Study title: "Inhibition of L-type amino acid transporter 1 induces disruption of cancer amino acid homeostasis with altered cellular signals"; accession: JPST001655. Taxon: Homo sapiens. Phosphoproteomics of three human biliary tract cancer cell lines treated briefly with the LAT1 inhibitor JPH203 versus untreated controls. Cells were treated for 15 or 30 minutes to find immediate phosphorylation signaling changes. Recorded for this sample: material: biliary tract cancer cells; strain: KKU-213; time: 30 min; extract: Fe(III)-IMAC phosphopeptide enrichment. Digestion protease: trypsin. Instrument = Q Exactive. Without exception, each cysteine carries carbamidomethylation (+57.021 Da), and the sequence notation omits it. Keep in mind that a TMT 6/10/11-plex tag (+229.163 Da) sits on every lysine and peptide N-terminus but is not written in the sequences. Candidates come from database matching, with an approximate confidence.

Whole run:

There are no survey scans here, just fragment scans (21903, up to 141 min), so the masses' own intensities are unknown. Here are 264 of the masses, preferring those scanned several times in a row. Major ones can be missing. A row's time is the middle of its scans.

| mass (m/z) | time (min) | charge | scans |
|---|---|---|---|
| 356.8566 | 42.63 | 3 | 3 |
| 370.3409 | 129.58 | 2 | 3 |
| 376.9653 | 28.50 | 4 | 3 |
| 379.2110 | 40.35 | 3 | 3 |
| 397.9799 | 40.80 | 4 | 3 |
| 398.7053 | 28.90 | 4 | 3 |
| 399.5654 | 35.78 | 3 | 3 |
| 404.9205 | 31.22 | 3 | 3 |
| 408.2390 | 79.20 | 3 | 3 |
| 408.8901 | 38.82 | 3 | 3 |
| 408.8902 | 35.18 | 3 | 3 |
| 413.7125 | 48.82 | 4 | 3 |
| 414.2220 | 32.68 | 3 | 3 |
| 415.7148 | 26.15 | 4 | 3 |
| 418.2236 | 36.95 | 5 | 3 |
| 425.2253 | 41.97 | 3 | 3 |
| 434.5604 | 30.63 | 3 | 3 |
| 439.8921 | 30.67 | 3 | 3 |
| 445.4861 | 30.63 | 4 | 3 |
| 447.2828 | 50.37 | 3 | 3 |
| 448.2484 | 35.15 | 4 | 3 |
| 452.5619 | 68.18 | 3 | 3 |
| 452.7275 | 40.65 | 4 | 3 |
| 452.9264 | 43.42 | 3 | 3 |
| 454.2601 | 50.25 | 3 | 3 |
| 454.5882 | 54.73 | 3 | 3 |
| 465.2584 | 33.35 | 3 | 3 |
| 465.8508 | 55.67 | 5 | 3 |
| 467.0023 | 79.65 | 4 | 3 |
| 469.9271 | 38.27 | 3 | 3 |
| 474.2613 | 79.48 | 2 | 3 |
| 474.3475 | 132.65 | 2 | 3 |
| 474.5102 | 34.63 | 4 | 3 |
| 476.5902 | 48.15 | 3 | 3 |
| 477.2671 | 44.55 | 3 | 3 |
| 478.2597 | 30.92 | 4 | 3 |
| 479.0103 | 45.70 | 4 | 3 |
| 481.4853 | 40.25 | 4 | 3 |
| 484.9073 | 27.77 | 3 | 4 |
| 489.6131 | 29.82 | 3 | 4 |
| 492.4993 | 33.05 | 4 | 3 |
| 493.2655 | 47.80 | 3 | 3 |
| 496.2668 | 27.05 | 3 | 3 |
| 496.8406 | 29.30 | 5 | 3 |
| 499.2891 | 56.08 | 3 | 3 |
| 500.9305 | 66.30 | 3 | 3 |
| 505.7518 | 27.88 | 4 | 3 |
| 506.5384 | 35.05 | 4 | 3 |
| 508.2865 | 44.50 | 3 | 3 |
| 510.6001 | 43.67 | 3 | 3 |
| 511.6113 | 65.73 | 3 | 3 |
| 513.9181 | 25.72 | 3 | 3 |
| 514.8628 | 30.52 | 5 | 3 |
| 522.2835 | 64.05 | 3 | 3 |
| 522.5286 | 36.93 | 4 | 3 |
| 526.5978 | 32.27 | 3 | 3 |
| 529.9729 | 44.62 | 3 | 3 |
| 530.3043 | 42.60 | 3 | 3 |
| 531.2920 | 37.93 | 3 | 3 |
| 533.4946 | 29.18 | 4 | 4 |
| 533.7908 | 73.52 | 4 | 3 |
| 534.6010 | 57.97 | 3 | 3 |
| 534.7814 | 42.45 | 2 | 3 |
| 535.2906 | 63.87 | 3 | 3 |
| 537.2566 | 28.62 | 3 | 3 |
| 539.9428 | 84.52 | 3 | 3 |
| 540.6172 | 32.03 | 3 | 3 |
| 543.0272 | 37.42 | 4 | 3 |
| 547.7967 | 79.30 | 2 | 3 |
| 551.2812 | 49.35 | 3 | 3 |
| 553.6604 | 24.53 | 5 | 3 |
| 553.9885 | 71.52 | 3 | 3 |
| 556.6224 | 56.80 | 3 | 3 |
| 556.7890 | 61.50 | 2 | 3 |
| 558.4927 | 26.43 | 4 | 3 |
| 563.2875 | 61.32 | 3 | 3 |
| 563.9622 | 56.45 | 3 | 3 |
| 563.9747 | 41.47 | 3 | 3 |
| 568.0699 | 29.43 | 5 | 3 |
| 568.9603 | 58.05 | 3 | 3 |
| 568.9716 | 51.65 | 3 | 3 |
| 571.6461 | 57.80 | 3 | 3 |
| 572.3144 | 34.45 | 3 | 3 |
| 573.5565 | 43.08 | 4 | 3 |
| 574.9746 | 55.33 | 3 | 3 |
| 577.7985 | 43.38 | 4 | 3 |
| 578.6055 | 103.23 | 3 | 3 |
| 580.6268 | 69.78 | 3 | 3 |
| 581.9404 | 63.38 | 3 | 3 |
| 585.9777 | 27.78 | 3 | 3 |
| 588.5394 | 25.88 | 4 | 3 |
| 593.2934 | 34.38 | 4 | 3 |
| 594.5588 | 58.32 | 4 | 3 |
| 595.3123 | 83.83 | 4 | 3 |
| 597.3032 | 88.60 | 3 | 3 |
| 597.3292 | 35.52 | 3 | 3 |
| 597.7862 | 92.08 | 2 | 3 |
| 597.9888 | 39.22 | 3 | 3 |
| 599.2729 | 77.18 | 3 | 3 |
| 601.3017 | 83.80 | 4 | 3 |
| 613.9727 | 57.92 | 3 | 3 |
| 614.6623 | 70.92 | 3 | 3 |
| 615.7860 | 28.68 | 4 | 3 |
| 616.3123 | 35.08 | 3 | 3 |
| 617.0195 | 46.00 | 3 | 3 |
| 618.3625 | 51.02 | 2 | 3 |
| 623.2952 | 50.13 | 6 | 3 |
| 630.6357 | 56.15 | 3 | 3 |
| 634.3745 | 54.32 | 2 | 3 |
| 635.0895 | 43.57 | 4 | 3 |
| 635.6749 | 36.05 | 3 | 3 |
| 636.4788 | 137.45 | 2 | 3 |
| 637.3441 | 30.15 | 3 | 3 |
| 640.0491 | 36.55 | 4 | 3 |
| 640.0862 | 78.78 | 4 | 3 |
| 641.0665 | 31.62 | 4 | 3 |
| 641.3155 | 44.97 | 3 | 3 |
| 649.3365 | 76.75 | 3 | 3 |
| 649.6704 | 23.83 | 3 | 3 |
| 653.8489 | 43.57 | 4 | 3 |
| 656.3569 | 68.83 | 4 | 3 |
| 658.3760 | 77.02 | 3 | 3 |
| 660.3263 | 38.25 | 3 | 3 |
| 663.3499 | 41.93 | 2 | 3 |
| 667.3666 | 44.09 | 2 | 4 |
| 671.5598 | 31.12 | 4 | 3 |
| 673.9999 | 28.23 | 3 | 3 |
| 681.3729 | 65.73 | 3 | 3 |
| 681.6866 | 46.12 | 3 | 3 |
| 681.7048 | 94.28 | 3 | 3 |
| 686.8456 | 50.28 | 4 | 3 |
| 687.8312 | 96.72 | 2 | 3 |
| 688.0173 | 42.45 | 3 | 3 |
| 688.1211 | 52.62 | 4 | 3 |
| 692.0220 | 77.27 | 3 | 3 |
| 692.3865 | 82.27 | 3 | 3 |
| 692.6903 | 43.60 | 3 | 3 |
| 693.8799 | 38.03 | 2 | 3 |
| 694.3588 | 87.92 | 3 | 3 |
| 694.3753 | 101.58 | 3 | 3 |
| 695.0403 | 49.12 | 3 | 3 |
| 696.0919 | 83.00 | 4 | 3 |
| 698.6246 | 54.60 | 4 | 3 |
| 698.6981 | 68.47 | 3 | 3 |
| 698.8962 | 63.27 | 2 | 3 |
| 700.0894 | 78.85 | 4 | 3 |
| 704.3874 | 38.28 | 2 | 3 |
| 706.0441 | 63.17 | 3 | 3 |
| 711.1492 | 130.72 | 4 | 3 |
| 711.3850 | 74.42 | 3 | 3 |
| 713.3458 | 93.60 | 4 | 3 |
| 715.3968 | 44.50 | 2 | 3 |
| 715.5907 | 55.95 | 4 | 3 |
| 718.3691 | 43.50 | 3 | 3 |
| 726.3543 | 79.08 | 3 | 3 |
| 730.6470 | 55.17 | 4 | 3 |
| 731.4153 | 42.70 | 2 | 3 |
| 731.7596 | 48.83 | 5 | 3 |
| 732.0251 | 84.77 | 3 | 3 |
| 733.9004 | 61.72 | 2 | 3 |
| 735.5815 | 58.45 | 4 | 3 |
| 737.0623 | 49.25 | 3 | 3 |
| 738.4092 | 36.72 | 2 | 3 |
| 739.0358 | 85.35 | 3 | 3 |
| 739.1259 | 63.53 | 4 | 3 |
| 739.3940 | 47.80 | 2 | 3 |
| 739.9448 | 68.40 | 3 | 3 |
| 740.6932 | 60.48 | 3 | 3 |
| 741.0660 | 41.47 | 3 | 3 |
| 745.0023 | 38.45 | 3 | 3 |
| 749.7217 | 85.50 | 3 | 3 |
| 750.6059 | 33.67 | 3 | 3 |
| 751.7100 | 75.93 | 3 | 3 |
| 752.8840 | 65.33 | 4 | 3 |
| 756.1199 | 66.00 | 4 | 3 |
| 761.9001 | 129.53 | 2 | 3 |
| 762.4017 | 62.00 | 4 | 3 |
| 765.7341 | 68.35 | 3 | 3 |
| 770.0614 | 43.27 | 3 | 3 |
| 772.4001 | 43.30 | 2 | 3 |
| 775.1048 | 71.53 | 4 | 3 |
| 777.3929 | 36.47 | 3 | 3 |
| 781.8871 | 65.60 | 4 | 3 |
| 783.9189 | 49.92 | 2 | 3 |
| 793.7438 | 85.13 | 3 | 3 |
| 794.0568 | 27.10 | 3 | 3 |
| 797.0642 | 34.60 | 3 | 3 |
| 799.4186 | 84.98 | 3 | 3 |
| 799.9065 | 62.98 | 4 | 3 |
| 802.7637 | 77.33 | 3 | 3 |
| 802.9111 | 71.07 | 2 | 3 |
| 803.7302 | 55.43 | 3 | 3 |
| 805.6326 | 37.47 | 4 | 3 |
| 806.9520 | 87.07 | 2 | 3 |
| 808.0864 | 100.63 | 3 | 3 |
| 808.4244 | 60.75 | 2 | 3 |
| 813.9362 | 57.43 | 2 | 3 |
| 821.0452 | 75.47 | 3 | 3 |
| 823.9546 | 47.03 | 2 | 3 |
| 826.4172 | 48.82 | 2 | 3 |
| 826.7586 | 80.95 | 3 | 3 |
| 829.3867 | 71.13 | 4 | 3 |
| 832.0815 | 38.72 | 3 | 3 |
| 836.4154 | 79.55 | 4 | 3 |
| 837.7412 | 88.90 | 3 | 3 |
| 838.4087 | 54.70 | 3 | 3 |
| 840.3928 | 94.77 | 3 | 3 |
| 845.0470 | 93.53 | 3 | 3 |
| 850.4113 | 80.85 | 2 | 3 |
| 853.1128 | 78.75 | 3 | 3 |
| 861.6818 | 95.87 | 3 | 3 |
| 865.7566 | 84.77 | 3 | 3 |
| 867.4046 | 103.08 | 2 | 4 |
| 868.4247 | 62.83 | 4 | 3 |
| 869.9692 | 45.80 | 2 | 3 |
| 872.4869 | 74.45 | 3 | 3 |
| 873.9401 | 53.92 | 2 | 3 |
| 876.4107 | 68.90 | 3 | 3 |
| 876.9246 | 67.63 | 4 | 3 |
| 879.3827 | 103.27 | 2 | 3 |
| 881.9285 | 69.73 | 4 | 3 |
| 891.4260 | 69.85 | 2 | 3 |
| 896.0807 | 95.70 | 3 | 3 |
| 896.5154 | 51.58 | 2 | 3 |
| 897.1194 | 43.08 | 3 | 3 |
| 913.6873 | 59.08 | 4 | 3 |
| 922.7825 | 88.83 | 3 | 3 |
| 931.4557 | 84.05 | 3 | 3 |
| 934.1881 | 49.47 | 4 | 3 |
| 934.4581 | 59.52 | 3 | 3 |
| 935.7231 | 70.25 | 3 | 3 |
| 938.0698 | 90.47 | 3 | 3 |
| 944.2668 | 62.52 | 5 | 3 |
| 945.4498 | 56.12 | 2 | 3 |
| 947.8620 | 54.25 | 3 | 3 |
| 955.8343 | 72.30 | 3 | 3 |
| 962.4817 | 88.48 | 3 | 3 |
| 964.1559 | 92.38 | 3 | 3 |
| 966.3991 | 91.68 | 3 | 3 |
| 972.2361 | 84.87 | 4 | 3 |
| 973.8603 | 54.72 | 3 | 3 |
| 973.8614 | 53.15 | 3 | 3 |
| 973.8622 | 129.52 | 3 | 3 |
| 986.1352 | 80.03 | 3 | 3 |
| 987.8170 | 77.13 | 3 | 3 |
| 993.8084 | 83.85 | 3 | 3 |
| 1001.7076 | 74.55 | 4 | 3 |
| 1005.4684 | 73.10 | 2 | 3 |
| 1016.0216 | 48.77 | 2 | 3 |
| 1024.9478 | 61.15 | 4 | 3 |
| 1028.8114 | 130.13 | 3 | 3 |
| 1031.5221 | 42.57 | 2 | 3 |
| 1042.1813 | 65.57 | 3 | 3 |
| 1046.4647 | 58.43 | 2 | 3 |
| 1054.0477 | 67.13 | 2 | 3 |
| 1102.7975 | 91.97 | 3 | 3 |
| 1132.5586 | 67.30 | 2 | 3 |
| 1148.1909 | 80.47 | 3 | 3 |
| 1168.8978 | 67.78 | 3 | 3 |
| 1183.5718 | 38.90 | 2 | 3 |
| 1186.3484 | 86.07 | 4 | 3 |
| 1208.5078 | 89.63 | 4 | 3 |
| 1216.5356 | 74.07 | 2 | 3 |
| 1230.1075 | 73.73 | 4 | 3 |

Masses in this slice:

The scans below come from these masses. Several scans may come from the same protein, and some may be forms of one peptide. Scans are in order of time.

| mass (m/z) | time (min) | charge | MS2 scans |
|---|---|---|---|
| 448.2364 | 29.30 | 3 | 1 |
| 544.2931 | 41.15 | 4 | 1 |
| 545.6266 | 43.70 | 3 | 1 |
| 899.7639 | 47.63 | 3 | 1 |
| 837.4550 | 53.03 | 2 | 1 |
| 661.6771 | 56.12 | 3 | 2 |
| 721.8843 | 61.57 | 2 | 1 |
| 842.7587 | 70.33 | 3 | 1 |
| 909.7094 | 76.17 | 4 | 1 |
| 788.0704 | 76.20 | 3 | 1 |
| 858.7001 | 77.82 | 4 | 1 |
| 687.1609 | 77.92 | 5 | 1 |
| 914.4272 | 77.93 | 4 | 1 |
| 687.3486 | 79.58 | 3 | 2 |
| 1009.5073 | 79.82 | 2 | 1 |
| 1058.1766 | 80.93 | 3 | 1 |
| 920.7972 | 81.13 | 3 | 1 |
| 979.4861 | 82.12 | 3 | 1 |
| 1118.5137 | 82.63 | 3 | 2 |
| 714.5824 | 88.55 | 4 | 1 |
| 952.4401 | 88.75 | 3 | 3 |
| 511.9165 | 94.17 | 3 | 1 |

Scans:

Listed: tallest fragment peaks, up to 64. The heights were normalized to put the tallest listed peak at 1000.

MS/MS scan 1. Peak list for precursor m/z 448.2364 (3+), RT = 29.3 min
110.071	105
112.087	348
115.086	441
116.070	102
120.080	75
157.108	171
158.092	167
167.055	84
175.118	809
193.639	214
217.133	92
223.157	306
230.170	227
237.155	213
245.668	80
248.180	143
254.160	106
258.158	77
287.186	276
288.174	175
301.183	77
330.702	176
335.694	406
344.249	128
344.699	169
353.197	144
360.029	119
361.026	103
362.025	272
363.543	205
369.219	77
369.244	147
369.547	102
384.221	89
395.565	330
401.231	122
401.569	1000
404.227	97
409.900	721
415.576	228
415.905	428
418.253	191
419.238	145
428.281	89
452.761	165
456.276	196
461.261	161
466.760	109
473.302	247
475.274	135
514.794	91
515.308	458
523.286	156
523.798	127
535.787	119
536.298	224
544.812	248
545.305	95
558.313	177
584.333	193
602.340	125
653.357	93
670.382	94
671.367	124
Best candidate: RSQS[Phospho]PFRR (prob. 99%)
Fragment matches:
- 175.118: y1
- 288.174: y4(2+)
- 193.639: b1(2+)
- 473.302: b2
- 237.155: b2(2+)
- 301.183: b3(2+)
- 157.108: y1-H2O
- 158.092: y1-NH3
- 461.261: y3-NH3
- 558.313: y4-NH3
- 456.276: b2-NH3
- 584.333: b3-NH3
- 670.382: b4-H3PO4
- 335.694: b4-H3PO4(2+)
- 384.221: b5-H3PO4(2+)
- 415.576: prec-H3PO4(3+)
- 401.231: internal-PFR
- 112.087: Imm-R-NH3
- 120.080: Imm-F
- 230.170: intact tag

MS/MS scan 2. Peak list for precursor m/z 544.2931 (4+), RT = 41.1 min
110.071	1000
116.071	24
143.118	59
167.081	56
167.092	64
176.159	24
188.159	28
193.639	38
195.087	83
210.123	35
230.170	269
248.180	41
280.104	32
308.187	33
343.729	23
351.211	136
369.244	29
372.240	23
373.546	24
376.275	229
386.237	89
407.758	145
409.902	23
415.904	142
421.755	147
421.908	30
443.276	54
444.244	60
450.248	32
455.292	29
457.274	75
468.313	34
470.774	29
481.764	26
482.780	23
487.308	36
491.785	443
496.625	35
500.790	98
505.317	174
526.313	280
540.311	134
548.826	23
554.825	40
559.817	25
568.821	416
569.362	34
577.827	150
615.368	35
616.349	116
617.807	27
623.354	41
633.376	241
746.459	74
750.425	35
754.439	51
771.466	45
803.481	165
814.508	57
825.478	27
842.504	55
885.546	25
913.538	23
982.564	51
Best candidate: RVTQGAAS[Phospho]PGHGIQEK (prob. 99%)
Fragment matches:
- 376.275: y1
- 505.317: y2
- 633.376: y3
- 746.459: y4
- 803.481: y5
- 470.774: y6(2+)
- 193.639: b1(2+)
- 771.466: b5
- 386.237: b5(2+)
- 842.504: b6
- 421.755: b6(2+)
- 913.538: b7
- 457.274: b7(2+)
- 617.807: b10(2+)
- 487.308: y2-H2O
- 615.368: y3-H2O
- 616.349: y3-NH3
- 308.187: y3-H2O(2+)
- 468.313: b2-NH3
- 569.362: b3-NH3
- 754.439: b5-NH3
- 825.478: b6-NH3
- 982.564: b8-H3PO4
- 491.785: b8-H3PO4(2+)
- 540.311: b9-H3PO4(2+)
- 568.821: b10-H3PO4(2+)
- 814.508: a6
- 885.546: a7
- 167.092: internal-GH-CO
- 195.087: internal-GH
- 110.071: Imm-H
- 230.170: intact tag

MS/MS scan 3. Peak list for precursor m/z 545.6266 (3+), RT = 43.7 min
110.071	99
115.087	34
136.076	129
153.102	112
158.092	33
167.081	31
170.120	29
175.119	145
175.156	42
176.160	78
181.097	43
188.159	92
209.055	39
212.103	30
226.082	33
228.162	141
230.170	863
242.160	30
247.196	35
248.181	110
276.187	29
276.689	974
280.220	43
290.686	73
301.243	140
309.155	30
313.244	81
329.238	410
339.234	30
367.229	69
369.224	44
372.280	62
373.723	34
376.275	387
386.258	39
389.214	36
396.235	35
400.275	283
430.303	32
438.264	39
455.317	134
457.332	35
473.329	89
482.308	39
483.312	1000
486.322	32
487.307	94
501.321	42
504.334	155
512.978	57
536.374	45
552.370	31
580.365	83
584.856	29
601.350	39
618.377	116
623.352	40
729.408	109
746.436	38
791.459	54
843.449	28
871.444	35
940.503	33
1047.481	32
Best candidate: VAT[Phospho]PPNQNQK (prob. 99%)
Fragment matches:
- 376.275: y1
- 504.334: y2
- 618.377: y3
- 746.436: y4
- 373.723: y4(2+)
- 329.238: b1
- 400.275: b2
- 486.322: y2-H2O
- 487.307: y2-NH3
- 601.350: y3-NH3
- 729.408: y4-NH3
- 843.449: y5-NH3
- 940.503: y6-NH3
- 483.312: b3-H3PO4
- 580.365: b4-H3PO4
- 791.459: b6-H3PO4
- 301.243: a1
- 372.280: a2
- 212.103: internal-PN
- 309.155: internal-PPN
- 230.170: intact tag

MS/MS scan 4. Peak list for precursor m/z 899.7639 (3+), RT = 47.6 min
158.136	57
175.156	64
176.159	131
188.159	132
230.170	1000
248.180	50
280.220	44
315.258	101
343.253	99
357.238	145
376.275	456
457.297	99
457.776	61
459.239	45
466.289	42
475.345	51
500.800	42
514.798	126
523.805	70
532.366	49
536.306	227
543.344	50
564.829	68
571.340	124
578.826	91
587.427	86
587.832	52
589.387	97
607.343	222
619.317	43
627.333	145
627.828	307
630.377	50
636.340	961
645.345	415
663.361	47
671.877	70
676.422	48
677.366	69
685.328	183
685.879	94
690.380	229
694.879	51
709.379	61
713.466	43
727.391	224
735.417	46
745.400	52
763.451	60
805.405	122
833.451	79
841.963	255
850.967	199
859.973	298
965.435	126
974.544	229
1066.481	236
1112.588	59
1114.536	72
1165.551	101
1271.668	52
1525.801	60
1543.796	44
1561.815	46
Best candidate: KGS[Phospho]SNNQDVVTCDM[Oxidation]ACK (prob. 95%)
Fragment matches:
- 376.275: y1
- 536.306: y2
- 607.343: y3
- 587.427: b1
- 685.328: b8(2+)
- 690.380: y4-CH4SO
- 805.405: y5-CH4SO
- 965.435: y6-CH4SO
- 1066.481: y7-CH4SO
- 1165.551: y8-CH4SO
- 713.466: b3-H3PO4
- 357.238: b3-H3PO4(2+)
- 457.776: b5-H3PO4(2+)
- 514.798: b6-H3PO4(2+)
- 578.826: b7-H3PO4(2+)
- 1271.668: b8-H3PO4
- 636.340: b8-H3PO4(2+)
- 685.879: b9-H3PO4(2+)
- 230.170: intact tag

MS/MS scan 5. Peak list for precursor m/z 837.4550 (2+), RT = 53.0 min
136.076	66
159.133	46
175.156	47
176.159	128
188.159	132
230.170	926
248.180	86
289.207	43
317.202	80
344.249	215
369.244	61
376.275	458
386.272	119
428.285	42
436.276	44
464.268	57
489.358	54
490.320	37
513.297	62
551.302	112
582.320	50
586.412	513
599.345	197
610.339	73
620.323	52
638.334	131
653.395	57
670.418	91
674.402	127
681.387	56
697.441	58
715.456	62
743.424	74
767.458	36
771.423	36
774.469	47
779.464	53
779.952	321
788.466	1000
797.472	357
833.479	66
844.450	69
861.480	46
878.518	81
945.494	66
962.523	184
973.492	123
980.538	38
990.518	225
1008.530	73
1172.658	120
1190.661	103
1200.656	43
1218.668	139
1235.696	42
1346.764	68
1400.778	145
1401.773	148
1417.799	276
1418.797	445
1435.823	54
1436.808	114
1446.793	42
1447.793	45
Best candidate: RSGS[Phospho]VYEPLK (prob. 90%); alternatively RS[Phospho]GSVYEPLK (prob. 10%)
The fragments leave the site open.
Fragment matches (top candidate):
- 376.275: y1
- 489.358: y2
- 586.412: y3
- 715.456: y4
- 878.518: y5
- 386.272: b1
- 697.441: y4-H2O
- 1190.661: y9-H3PO4
- 513.297: b3-NH3
- 599.345: b4-H3PO4
- 861.480: b6-H3PO4
- 990.518: b7-H3PO4
- 1200.656: b9-H3PO4
- 788.466: prec-H3PO4(2+)
- 136.076: Imm-Y
- 230.170: intact tag

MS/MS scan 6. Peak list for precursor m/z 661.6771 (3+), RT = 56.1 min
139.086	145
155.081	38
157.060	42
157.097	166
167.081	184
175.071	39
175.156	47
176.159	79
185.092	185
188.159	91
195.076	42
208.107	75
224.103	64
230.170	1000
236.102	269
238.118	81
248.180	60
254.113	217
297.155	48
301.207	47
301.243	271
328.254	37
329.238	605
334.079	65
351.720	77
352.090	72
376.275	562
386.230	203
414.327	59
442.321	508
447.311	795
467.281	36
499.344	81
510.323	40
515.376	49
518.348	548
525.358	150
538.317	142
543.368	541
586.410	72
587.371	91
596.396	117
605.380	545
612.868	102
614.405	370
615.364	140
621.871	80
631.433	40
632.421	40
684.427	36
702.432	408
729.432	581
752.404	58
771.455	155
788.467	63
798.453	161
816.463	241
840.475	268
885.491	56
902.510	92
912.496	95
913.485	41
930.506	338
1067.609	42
Best candidate: not identified

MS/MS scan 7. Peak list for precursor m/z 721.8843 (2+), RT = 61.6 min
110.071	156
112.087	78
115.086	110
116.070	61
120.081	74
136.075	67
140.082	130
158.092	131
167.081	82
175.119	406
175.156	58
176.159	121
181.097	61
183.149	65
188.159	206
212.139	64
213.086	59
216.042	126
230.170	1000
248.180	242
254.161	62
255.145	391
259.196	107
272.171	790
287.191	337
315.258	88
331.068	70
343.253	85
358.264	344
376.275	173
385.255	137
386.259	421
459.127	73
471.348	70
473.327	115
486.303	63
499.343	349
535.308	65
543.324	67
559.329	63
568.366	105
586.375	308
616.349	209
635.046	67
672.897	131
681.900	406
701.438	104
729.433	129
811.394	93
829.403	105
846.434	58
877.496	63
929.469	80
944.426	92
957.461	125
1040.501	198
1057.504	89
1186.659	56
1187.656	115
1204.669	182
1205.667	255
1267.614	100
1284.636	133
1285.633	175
Best candidate: GVISY[Phospho]QTLPR (prob. 99%)
Fragment matches:
- 175.119: y1
- 272.171: y2
- 385.255: y3
- 486.303: y4
- 944.426: y7
- 1057.504: y8
- 287.191: b1
- 386.259: b2
- 499.343: b3
- 586.375: b4
- 829.403: b5
- 957.461: b6
- 158.092: y1-NH3
- 254.161: y2-H2O
- 255.145: y2-NH3
- 568.366: b4-H2O
- 811.394: b5-H2O
- 1040.501: b7-H2O
- 259.196: a1
- 358.264: a2
- 471.348: a3
- 929.469: a6
- 672.897: prec-H3PO4(2+)
- 331.068: internal-SY[Phospho]
- 459.127: internal-SY[Phospho]Q
- 112.087: Imm-R-NH3
- 136.075: Imm-Y
- 216.042: Imm-Y(ph)
- 230.170: intact tag

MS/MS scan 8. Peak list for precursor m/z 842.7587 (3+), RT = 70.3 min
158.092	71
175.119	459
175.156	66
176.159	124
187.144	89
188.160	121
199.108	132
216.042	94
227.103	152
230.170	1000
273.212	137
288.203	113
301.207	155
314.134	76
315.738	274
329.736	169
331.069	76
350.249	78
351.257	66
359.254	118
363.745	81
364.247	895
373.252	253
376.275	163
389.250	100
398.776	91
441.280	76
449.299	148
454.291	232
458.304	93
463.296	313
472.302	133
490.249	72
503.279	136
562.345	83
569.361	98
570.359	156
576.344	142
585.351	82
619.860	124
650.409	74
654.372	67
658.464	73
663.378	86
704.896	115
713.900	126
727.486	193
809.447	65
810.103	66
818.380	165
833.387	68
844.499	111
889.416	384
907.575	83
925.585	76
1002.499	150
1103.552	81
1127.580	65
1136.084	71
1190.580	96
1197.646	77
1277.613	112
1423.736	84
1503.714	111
Best candidate: AKS[Phospho]PTPESSTIASY[Phospho]VTLR (prob. 75%); alternatively AKSPT[Phospho]PESSTIASY[Phospho]VTLR (prob. 25%)
The fragments leave the site open.
Fragment matches (top candidate):
- 175.119: y1
- 288.203: y2
- 389.250: y3
- 818.380: y6
- 889.416: y7
- 1002.499: y8
- 1103.552: y9
- 1190.580: y10
- 1277.613: y11
- 1503.714: y13
- 301.207: b1
- 658.464: b2
- 329.736: b2(2+)
- 158.092: y1-NH3
- 727.486: b3-H3PO4
- 364.247: b3-H3PO4(2+)
- 925.585: b5-H3PO4
- 463.296: b5-H3PO4(2+)
- 503.279: b5-H2O(2+)
- 576.344: b7-H3PO4(2+)
- 619.860: b8-H3PO4(2+)
- 663.378: b9-H3PO4(2+)
- 713.900: b10-H3PO4(2+)
- 273.212: a1
- 810.103: prec-H3PO4(3+)
- 199.108: internal-PT
- 227.103: internal-PE
- 314.134: internal-PES
- 331.069: internal-SY[Phospho]
- 216.042: Imm-Y(ph)
- 230.170: intact tag

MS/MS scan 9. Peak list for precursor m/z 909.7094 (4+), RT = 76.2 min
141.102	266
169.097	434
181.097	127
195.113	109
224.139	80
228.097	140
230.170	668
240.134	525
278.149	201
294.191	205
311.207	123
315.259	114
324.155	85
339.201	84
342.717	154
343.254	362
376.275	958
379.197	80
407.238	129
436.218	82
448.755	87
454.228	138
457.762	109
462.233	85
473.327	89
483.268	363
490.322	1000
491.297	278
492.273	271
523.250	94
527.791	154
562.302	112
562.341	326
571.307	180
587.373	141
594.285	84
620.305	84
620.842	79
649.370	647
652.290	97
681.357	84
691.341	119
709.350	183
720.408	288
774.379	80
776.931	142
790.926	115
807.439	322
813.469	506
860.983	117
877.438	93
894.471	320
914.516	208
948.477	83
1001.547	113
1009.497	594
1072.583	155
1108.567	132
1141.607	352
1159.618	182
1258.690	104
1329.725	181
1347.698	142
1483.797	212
Best candidate: IFPPETSASVAAT[Phospho]PPPSTASAPAAVNSSASADK (prob. 85%)
Fragment matches:
- 376.275: y1
- 491.297: y2
- 562.341: y3
- 649.370: y4
- 720.408: y5
- 807.439: y6
- 894.471: y7
- 343.254: b1
- 490.322: b2
- 587.373: b3
- 813.469: b5
- 914.516: b6
- 1001.547: b7
- 1072.583: b8
- 1159.618: b9
- 1258.690: b10
- 1329.725: b11
- 877.438: y7-NH3
- 1141.607: b9-H2O
- 1483.797: b13-H3PO4
- 315.259: a1
- 141.102: internal-AP-CO
- 169.097: internal-AP
- 195.113: internal-PP
- 240.134: internal-APA
- 324.155: internal-PPE
- 339.201: internal-PAAV
- 379.197: internal-PPPS
- 454.228: internal-PPSTA
- 230.170: intact tag

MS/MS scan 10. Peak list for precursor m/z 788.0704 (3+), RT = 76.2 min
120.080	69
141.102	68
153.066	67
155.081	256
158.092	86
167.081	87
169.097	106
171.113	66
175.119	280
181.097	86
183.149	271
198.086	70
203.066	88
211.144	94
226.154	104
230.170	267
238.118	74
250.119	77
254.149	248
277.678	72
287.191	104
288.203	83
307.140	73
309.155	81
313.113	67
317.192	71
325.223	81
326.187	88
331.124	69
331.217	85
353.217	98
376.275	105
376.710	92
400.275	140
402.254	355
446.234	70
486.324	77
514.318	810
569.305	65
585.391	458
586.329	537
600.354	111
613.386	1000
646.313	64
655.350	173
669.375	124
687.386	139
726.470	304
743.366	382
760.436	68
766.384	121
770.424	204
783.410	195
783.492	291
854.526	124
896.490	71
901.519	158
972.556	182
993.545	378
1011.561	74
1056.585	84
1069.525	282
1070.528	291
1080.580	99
Best candidate: GLNVIGASDQSPLQS[Phospho]PSNLR (prob. 99%)
Fragment matches:
- 175.119: y1
- 288.203: y2
- 586.329: y5
- 287.191: b1
- 400.275: b2
- 514.318: b3
- 613.386: b4
- 726.470: b5
- 783.492: b6
- 854.526: b7
- 1056.585: b9
- 158.092: y1-NH3
- 569.305: y5-NH3
- 655.350: y6-H3PO4
- 783.410: y7-H3PO4
- 896.490: y8-H3PO4
- 993.545: y9-H3PO4
- 1080.580: y10-H3PO4
- 486.324: a3
- 585.391: a4
- 171.113: internal-IG
- 183.149: internal-PL-CO
- 203.066: internal-SD
- 211.144: internal-PL
- 313.113: internal-SDQ-H2O
- 331.124: internal-SDQ
- 230.170: intact tag

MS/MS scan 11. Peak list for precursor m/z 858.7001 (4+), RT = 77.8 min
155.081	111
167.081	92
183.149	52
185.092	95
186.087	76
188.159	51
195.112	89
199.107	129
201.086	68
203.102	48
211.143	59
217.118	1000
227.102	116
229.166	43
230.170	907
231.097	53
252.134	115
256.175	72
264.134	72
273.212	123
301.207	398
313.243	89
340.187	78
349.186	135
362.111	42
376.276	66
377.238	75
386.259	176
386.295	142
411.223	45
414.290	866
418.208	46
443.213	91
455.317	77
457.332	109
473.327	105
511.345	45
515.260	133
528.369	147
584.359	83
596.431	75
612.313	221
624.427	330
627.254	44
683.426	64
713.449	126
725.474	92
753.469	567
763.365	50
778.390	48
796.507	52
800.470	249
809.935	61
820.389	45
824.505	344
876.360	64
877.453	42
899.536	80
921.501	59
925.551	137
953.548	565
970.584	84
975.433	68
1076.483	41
Best candidate: ALPLEAEPPPGPPS[Phospho]PSVTTEGQAVKPEPT (prob. 55%); alternatively ALPLEAEPPPGPPSPS[Phospho]VTTEGQAVKPEPT (prob. 15%); alternatively ALPLEAEPPPGPPSPSVT[Phospho]TEGQAVKPEPT (prob. 10%); alternatively ALPLEAEPPPGPPSPSVTT[Phospho]EGQAVKPEPT (prob. 10%)
The fragments leave the site open.
Fragment matches (top candidate):
- 217.118: y2
- 443.213: y4
- 800.470: y5
- 899.536: y6
- 970.584: y7
- 301.207: b1
- 414.290: b2
- 511.345: b3
- 624.427: b4
- 753.469: b5
- 824.505: b6
- 953.548: b7
- 199.107: y2-H2O
- 273.212: a1
- 386.295: a2
- 596.431: a4
- 725.474: a5
- 796.507: a6
- 925.551: a7
- 155.081: internal-PG
- 167.081: internal-PS-H2O
- 183.149: internal-LP-CO
- 185.092: internal-PS
- 186.087: internal-GQ
- 195.112: internal-PP
- 201.086: internal-EA
- 203.102: internal-TT
- 211.143: internal-LP
- 227.102: internal-EP
- 231.097: internal-TE
- 252.134: internal-PPG
- 340.187: internal-PLE
- 349.186: internal-PPPG
- 362.111: internal-PPS[Phospho]
- 411.223: internal-PLEA
- 455.317: internal-KP
- 457.332: internal-VK
- 528.369: internal-AVK
- 584.359: internal-KPE
- 683.426: internal-VKPE
- 230.170: intact tag

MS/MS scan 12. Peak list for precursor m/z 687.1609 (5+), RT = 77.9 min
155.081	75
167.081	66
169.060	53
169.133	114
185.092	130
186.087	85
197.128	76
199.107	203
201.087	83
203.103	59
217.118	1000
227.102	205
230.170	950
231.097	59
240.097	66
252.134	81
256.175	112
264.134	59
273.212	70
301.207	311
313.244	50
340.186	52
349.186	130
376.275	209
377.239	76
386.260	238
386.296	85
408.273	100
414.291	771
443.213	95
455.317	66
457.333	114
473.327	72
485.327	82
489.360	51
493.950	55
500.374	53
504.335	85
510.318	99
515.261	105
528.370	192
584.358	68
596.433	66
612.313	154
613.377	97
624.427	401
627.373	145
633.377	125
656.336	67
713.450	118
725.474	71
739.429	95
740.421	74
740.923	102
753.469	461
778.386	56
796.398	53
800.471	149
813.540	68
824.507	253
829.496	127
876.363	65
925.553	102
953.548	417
Best candidate: ALPLEAEPPPGPPS[Phospho]PSVTTEGQAVKPEPT (prob. 55%); alternatively ALPLEAEPPPGPPSPS[Phospho]VTTEGQAVKPEPT (prob. 15%); alternatively ALPLEAEPPPGPPSPSVT[Phospho]TEGQAVKPEPT (prob. 10%); alternatively ALPLEAEPPPGPPSPSVTT[Phospho]EGQAVKPEPT (prob. 10%)
The fragments leave the site open.
Fragment matches (top candidate):
- 217.118: y2
- 443.213: y4
- 800.471: y5
- 301.207: b1
- 414.291: b2
- 624.427: b4
- 753.469: b5
- 824.507: b6
- 953.548: b7
- 199.107: y2-H2O
- 273.212: a1
- 386.296: a2
- 596.433: a4
- 725.474: a5
- 925.553: a7
- 155.081: internal-PG
- 167.081: internal-PS-H2O
- 185.092: internal-PS
- 186.087: internal-GQ
- 201.087: internal-EA
- 203.103: internal-TT
- 227.102: internal-EP
- 231.097: internal-TE
- 252.134: internal-PPG
- 340.186: internal-PLE
- 349.186: internal-PPPG
- 455.317: internal-KP
- 457.333: internal-VK
- 528.370: internal-AVK
- 584.358: internal-KPE
- 230.170: intact tag

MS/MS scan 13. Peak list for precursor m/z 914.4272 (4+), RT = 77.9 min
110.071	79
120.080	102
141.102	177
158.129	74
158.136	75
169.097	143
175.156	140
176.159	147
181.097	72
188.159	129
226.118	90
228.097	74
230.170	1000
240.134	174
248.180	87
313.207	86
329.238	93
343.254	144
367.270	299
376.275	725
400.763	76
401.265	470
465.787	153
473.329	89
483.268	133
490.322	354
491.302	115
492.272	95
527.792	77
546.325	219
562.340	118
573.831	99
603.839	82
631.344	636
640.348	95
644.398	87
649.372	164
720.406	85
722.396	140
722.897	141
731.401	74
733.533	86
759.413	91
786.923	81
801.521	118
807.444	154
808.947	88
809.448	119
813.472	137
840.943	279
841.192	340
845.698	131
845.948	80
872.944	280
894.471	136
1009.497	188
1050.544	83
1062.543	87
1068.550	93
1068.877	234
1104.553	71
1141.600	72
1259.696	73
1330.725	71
Best candidate: VKDEFS[Phospho]DLS[Phospho]EGDVLS[Phospho]EDENDKK (prob. 95%)
Fragment matches:
- 376.275: y1
- 733.533: y2
- 367.270: y2(2+)
- 546.325: y5(2+)
- 603.839: y6(2+)
- 329.238: b1
- 801.521: b3
- 401.265: b3(2+)
- 465.787: b4(2+)
- 759.413: y9-H3PO4(2+)
- 808.947: y10-H3PO4(2+)
- 573.831: b6-H3PO4(2+)
- 631.344: b7-H3PO4(2+)
- 120.080: Imm-F
- 230.170: intact tag
- 809.448: y10-H3PO4(2+)+i

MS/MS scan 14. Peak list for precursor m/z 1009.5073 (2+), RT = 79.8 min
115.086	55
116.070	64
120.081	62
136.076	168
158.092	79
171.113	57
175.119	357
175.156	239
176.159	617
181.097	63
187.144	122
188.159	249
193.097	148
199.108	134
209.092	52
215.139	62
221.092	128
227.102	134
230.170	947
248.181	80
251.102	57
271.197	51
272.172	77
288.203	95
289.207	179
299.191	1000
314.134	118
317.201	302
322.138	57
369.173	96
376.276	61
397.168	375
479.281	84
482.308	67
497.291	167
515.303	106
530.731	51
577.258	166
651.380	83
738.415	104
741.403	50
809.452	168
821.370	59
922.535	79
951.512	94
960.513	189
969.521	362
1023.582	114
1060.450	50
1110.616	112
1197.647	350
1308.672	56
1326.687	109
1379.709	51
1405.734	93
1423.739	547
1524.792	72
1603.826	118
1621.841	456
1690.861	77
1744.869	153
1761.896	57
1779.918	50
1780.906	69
Best candidate: S[Phospho]PTPESSTIASYVTLR (prob. 99%)
Fragment matches:
- 175.119: y1
- 288.203: y2
- 651.380: y5
- 738.415: y6
- 809.452: y7
- 922.535: y8
- 1023.582: y9
- 1110.616: y10
- 1197.647: y11
- 1326.687: y12
- 1423.739: y13
- 1524.792: y14
- 1621.841: y15
- 397.168: b1
- 821.370: b5
- 158.092: y1-NH3
- 1308.672: y12-H2O
- 1405.734: y13-H2O
- 1603.826: y15-H2O
- 497.291: b3-H3PO4
- 577.258: b3-H2O
- 369.173: a1
- 960.513: prec-H3PO4(2+)
- 314.134: internal-PES
- 322.138: internal-ASY
- 136.076: Imm-Y
- 230.170: intact tag

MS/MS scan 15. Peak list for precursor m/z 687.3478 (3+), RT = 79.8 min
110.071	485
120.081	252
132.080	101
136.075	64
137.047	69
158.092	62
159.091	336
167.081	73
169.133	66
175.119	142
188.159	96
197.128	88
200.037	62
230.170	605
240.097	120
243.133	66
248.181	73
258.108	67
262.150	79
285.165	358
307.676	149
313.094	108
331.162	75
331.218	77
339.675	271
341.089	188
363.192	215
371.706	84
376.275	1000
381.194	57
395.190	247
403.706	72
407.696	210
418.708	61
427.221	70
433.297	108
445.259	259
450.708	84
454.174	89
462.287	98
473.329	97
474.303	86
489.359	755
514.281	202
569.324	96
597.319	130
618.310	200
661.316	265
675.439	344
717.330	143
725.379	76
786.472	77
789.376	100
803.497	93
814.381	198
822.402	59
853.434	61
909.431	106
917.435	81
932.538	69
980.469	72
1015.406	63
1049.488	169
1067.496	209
Best candidate: TNS[Phospho]M[Oxidation]QQLEQWIK (prob. 99%)
Fragment matches:
- 376.275: y1
- 489.359: y2
- 675.439: y3
- 803.497: y4
- 932.538: y5
- 331.218: b1
- 445.259: b2
- 1015.406: b6
- 786.472: y4-NH3
- 514.281: b3-H3PO4
- 661.316: b4-H3PO4
- 789.376: b5-H3PO4
- 917.435: b6-H3PO4
- 159.091: Imm-W
- 230.170: intact tag

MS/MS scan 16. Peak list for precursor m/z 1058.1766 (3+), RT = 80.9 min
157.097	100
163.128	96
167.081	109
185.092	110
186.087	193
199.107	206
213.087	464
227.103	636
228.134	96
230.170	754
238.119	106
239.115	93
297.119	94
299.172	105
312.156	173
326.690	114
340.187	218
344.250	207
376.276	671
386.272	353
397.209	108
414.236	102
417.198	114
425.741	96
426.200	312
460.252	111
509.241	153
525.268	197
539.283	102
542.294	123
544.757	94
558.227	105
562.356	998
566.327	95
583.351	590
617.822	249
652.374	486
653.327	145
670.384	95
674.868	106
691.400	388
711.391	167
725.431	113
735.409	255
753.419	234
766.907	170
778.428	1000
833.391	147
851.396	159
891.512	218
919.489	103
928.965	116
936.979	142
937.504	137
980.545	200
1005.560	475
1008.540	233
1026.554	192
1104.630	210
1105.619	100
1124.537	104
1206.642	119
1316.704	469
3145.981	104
Best candidate: RQS[Phospho]ST[Phospho]PSAPELGQQPDVNISEWK (prob. 60%); alternatively RQSS[Phospho]T[Phospho]PSAPELGQQPDVNISEWK (prob. 35%)
The fragments leave the site open.
Fragment matches (top candidate):
- 376.276: y1
- 562.356: y2
- 691.400: y3
- 778.428: y4
- 891.512: y5
- 1005.560: y6
- 1104.630: y7
- 1316.704: y9
- 386.272: b1
- 583.351: b3-H3PO4
- 670.384: b4-H3PO4
- 851.396: b5-H3PO4
- 426.200: b5-H3PO4(2+)
- 558.227: b7-H2O(2+)
- 653.327: a3
- 157.097: internal-PS-CO
- 167.081: internal-PS-H2O
- 185.092: internal-PS
- 186.087: internal-GQ
- 199.107: internal-PE-CO
- 213.087: internal-PD
- 227.103: internal-PE
- 228.134: internal-NI
- 299.172: internal-LGQ
- 312.156: internal-PDV
- 340.187: internal-PEL
- 397.209: internal-PELG
- 414.236: internal-VNIS
- 525.268: internal-PELGQ
- 539.283: internal-PDVNI
- 230.170: intact tag

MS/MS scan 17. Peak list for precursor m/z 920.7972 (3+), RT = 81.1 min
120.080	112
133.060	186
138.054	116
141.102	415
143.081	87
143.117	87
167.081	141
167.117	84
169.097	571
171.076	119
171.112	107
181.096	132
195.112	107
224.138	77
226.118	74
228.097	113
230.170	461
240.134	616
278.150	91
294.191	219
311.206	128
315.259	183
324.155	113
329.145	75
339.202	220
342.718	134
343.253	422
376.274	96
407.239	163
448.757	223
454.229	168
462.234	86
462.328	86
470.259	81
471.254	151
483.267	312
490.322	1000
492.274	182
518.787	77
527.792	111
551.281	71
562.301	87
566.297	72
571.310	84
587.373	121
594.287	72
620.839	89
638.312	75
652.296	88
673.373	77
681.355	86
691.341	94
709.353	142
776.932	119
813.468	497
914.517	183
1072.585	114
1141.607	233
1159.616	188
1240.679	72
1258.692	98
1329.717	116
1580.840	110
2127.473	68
Best candidate: IFPPETSASVAAT[Phospho]PPPSTASAPAAVN (prob. 45%); alternatively IFPPETSASVAATPPPSTAS[Phospho]APAAVN (prob. 20%); alternatively IFPPETSASVAATPPPS[Phospho]TASAPAAVN (prob. 15%); alternatively IFPPETSASVAATPPPST[Phospho]ASAPAAVN (prob. 10%)
The fragments leave the site open.
Fragment matches (top candidate):
- 133.060: y1
- 471.254: y5
- 343.253: b1
- 490.322: b2
- 587.373: b3
- 813.468: b5
- 914.517: b6
- 1072.585: b8
- 1159.616: b9
- 1258.692: b10
- 1329.717: b11
- 454.229: y5-NH3
- 1141.607: b9-H2O
- 1240.679: b10-H2O
- 1580.840: b14-H3PO4
- 315.259: a1
- 462.328: a2
- 240.134: internal-APA
- 324.155: internal-PPE
- 339.202: internal-PAAV
- 551.281: internal-PPPSTA
- 120.080: Imm-F
- 230.170: intact tag

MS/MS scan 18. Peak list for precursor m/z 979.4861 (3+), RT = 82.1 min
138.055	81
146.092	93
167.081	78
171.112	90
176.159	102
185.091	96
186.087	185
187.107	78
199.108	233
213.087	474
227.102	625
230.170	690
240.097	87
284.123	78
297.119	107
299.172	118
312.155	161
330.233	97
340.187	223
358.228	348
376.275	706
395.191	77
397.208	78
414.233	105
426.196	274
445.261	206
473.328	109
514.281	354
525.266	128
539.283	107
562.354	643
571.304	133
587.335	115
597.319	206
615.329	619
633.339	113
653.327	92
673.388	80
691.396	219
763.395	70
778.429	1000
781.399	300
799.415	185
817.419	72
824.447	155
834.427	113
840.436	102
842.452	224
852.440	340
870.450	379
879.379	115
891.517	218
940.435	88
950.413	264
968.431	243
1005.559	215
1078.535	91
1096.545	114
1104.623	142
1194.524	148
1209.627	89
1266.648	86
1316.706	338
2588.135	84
Best candidate: QSS[Phospho]TPSAPELGQQPDVNISEWK (prob. 55%); alternatively QSST[Phospho]PSAPELGQQPDVNISEWK (prob. 35%); alternatively QSSTPS[Phospho]APELGQQPDVNISEWK (prob. 10%)
The fragments leave the site open.
Fragment matches (top candidate):
- 376.275: y1
- 562.354: y2
- 691.396: y3
- 778.429: y4
- 891.517: y5
- 1005.559: y6
- 1104.623: y7
- 1316.706: y9
- 358.228: b1
- 445.261: b2
- 968.431: b7
- 1194.524: b9
- 673.388: y3-H2O
- 514.281: b3-H3PO4
- 615.329: b4-H3PO4
- 799.415: b6-H3PO4
- 879.379: b6-H2O
- 870.450: b7-H3PO4
- 950.413: b7-H2O
- 1096.545: b9-H3PO4
- 1209.627: b10-H3PO4
- 1266.648: b11-H3PO4
- 330.233: a1
- 940.435: a7
- 167.081: internal-PS-H2O
- 171.112: internal-LG
- 185.091: internal-PS
- 186.087: internal-GQ
- 199.108: internal-TP
- 213.087: internal-PD
- 227.102: internal-PE
- 299.172: internal-LGQ
- 312.155: internal-PDV
- 340.187: internal-PEL
- 397.208: internal-PELG
- 414.233: internal-VNIS
- 426.196: internal-PDVN
- 525.266: internal-PELGQ
- 539.283: internal-PDVNI
- 653.327: internal-PELGQQ
- 230.170: intact tag

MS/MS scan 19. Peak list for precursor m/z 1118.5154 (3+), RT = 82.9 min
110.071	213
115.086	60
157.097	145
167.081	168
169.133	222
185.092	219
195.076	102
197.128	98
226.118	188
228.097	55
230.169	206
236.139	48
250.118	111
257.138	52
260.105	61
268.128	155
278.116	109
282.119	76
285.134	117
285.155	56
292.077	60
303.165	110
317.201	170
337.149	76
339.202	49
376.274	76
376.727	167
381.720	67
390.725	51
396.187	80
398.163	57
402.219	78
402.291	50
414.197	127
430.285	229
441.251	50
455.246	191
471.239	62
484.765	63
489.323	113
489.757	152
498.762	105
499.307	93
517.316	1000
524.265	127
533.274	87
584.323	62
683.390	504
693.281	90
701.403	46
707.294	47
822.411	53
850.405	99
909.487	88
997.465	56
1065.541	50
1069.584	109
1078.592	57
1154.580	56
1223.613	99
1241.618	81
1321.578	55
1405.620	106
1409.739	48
Best candidate: SLSPS[Phospho]PESSASPVPSTQPQLTEGSHFMCV (prob. 85%)
Fragment matches:
- 278.116: y2
- 693.281: y5
- 1405.620: y12
- 317.201: b1
- 430.285: b2
- 517.316: b3
- 260.105: y2-H2O
- 499.307: b3-H2O
- 683.390: b5-H3PO4
- 909.487: b7-H3PO4
- 1154.580: b10-H3PO4
- 1241.618: b11-H3PO4
- 1321.578: b11-H2O
- 402.291: a2
- 489.323: a3
- 282.119: internal-GSH
- 339.202: internal-PQL
- 414.197: internal-PSTQ
- 110.071: Imm-H
- 230.169: intact tag

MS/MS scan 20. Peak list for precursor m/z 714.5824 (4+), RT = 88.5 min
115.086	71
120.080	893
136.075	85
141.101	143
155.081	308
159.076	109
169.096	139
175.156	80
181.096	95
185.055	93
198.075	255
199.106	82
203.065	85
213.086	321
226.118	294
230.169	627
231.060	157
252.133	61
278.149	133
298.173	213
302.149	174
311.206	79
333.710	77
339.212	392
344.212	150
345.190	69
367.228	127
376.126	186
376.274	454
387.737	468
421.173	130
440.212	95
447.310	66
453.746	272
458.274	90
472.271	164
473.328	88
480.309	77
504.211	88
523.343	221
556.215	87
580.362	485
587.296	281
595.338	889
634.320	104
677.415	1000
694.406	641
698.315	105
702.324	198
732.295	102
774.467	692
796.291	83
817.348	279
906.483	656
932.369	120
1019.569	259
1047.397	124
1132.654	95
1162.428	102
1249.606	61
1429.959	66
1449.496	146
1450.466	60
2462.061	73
Best candidate: NQDDDDDDDDGFFGPALPPGFK (prob. 99%)
Fragment matches:
- 376.274: y1
- 523.343: y2
- 580.362: y3
- 677.415: y4
- 339.212: y4(2+)
- 774.467: y5
- 387.737: y5(2+)
- 344.212: b1
- 472.271: b2
- 587.296: b3
- 702.324: b4
- 817.348: b5
- 932.369: b6
- 1047.397: b7
- 1162.428: b8
- 1449.496: b11
- 141.101: internal-PA-CO
- 155.081: internal-GP
- 169.096: internal-PA
- 203.065: internal-DD-CO
- 226.118: internal-GPA
- 231.060: internal-DD
- 252.133: internal-PPG
- 302.149: internal-FGP
- 120.080: Imm-F
- 230.169: intact tag

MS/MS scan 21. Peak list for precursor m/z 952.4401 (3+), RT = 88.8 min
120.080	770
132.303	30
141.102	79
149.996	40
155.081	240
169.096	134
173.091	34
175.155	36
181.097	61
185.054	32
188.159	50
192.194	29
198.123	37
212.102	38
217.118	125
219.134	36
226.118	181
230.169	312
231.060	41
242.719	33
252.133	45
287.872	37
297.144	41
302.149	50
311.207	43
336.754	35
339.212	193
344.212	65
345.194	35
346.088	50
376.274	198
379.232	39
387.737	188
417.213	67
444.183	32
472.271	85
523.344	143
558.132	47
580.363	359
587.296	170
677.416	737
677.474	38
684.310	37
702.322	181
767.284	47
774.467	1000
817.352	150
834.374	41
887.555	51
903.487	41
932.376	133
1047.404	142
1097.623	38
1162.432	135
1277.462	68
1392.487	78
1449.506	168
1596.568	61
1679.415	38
Same neutral mass as scan 20, at another charge and at about the same time. Shared peaks include that scan's b11, y1, y2, y3, y4, y4(2+), y5 and y5(2+).
Best candidate: NQDDDDDDDDGFFGPALPPGFK (prob. 99%)
Fragment matches:
- 376.274: y1
- 523.344: y2
- 580.363: y3
- 677.416: y4
- 339.212: y4(2+)
- 774.467: y5
- 387.737: y5(2+)
- 887.555: y6
- 344.212: b1
- 472.271: b2
- 587.296: b3
- 702.322: b4
- 817.352: b5
- 932.376: b6
- 1047.404: b7
- 1162.432: b8
- 1277.462: b9
- 1392.487: b10
- 1449.506: b11
- 1596.568: b12
- 684.310: b4-H2O
- 141.102: internal-PA-CO
- 155.081: internal-GP
- 169.096: internal-PA
- 226.118: internal-GPA
- 231.060: internal-DD
- 252.133: internal-PPG
- 302.149: internal-FGP
- 346.088: internal-DDD
- 379.232: internal-PALP
- 120.080: Imm-F
- 230.169: intact tag

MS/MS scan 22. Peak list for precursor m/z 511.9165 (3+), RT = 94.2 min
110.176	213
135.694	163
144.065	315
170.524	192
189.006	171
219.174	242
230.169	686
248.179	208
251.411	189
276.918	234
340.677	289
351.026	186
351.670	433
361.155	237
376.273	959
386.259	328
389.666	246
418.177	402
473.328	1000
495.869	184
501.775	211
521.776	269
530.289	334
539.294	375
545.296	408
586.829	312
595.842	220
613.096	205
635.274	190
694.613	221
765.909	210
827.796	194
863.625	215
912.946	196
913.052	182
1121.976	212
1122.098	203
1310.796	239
Best candidate: none found

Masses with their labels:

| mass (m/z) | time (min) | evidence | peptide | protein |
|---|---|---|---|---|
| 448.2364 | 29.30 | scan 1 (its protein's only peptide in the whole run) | RSQS[Phospho]PFRR | BOP1 (rests on one peptide) |
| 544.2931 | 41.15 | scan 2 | RVTQGAAS[Phospho]PGHGIQEK | SP110 |
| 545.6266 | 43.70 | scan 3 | VAT[Phospho]PPNQNQK | TMEM214 |
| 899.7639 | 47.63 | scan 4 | KGS[Phospho]SNNQDVVTCDM[Oxidation]ACK | TMEM214 |
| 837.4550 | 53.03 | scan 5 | RSGS[Phospho]VYEPLK (site uncertain) | PHKB |
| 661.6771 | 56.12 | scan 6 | unlabelled | - |
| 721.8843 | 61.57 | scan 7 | GVISY[Phospho]QTLPR | PLEKHA5 |
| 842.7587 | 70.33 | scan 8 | AKS[Phospho]PTPESSTIASY[Phospho]VTLR (site uncertain) | PLEKHA5 |
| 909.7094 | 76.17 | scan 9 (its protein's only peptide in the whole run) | IFPPETSASVAAT[Phospho]PPPSTASAPAAVNSSASADK | PARP1 (rests on one peptide) |
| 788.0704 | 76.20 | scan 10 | GLNVIGASDQSPLQS[Phospho]PSNLR | PLEKHA5 |
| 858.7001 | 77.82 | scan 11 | ALPLEAEPPPGPPS[Phospho]PSVTTEGQAVKPEPT (site uncertain) | ZNF276 |
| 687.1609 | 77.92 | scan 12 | ALPLEAEPPPGPPS[Phospho]PSVTTEGQAVKPEPT (site uncertain) | ZNF276 |
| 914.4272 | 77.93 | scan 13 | VKDEFS[Phospho]DLS[Phospho]EGDVLS[Phospho]EDENDKK | ZNF276 |
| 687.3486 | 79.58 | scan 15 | TNS[Phospho]M[Oxidation]QQLEQWIK | PLEKHA5 |
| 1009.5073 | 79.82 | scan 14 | S[Phospho]PTPESSTIASYVTLR | PLEKHA5 |
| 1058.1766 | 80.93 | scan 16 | RQS[Phospho]ST[Phospho]PSAPELGQQPDVNISEWK (site uncertain) | PHKB |
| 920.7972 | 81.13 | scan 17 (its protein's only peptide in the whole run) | IFPPETSASVAAT[Phospho]PPPSTASAPAAVN (site uncertain) | PARP1 (rests on one peptide) |
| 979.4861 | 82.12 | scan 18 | QSS[Phospho]TPSAPELGQQPDVNISEWK (site uncertain) | PHKB |
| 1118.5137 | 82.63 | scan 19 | SLSPS[Phospho]PESSASPVPSTQPQLTEGSHFMCV | PLEKHA5 |
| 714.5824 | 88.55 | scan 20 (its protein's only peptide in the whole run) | NQDDDDDDDDGFFGPALPPGFK | GPALPP1 (rests on one peptide) |
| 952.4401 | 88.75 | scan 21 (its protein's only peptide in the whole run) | NQDDDDDDDDGFFGPALPPGFK | GPALPP1 (rests on one peptide) |
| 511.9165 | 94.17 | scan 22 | unlabelled | - |

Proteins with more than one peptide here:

- Scans 3 and 4: 2 peptides of Transmembrane protein 214 (TMEM214, Q6NUQ4). These scans cover residues 95-104 and 453-469 of its 689 residues.
- Scans 5, 16 and 18: 3 peptides of Phosphorylase b kinase regulatory subunit beta (PHKB, Q93100). These scans cover residues 24-33 and 698-720 of its 1093 residues.
- Scans 7, 8, 10, 14, 15 and 19: 6 peptides of Pleckstrin homology domain-containing family A member 5 (PLEKHA5, Q9HAU0). These scans cover residues 408-419, 432-441, 853-870, 923-942 and 1088-1116 of its 1116 residues.
- Scans 9 and 17: 2 peptides of Poly [ADP-ribose] polymerase 1 (PARP1, P09874). These scans cover residues 356-388 of its 1014 residues.
- Scans 11, 12 and 13: 2 peptides of Zinc finger protein 276 (ZNF276, Q8N554). These scans cover residues 352-373 and 586-614 of its 614 residues.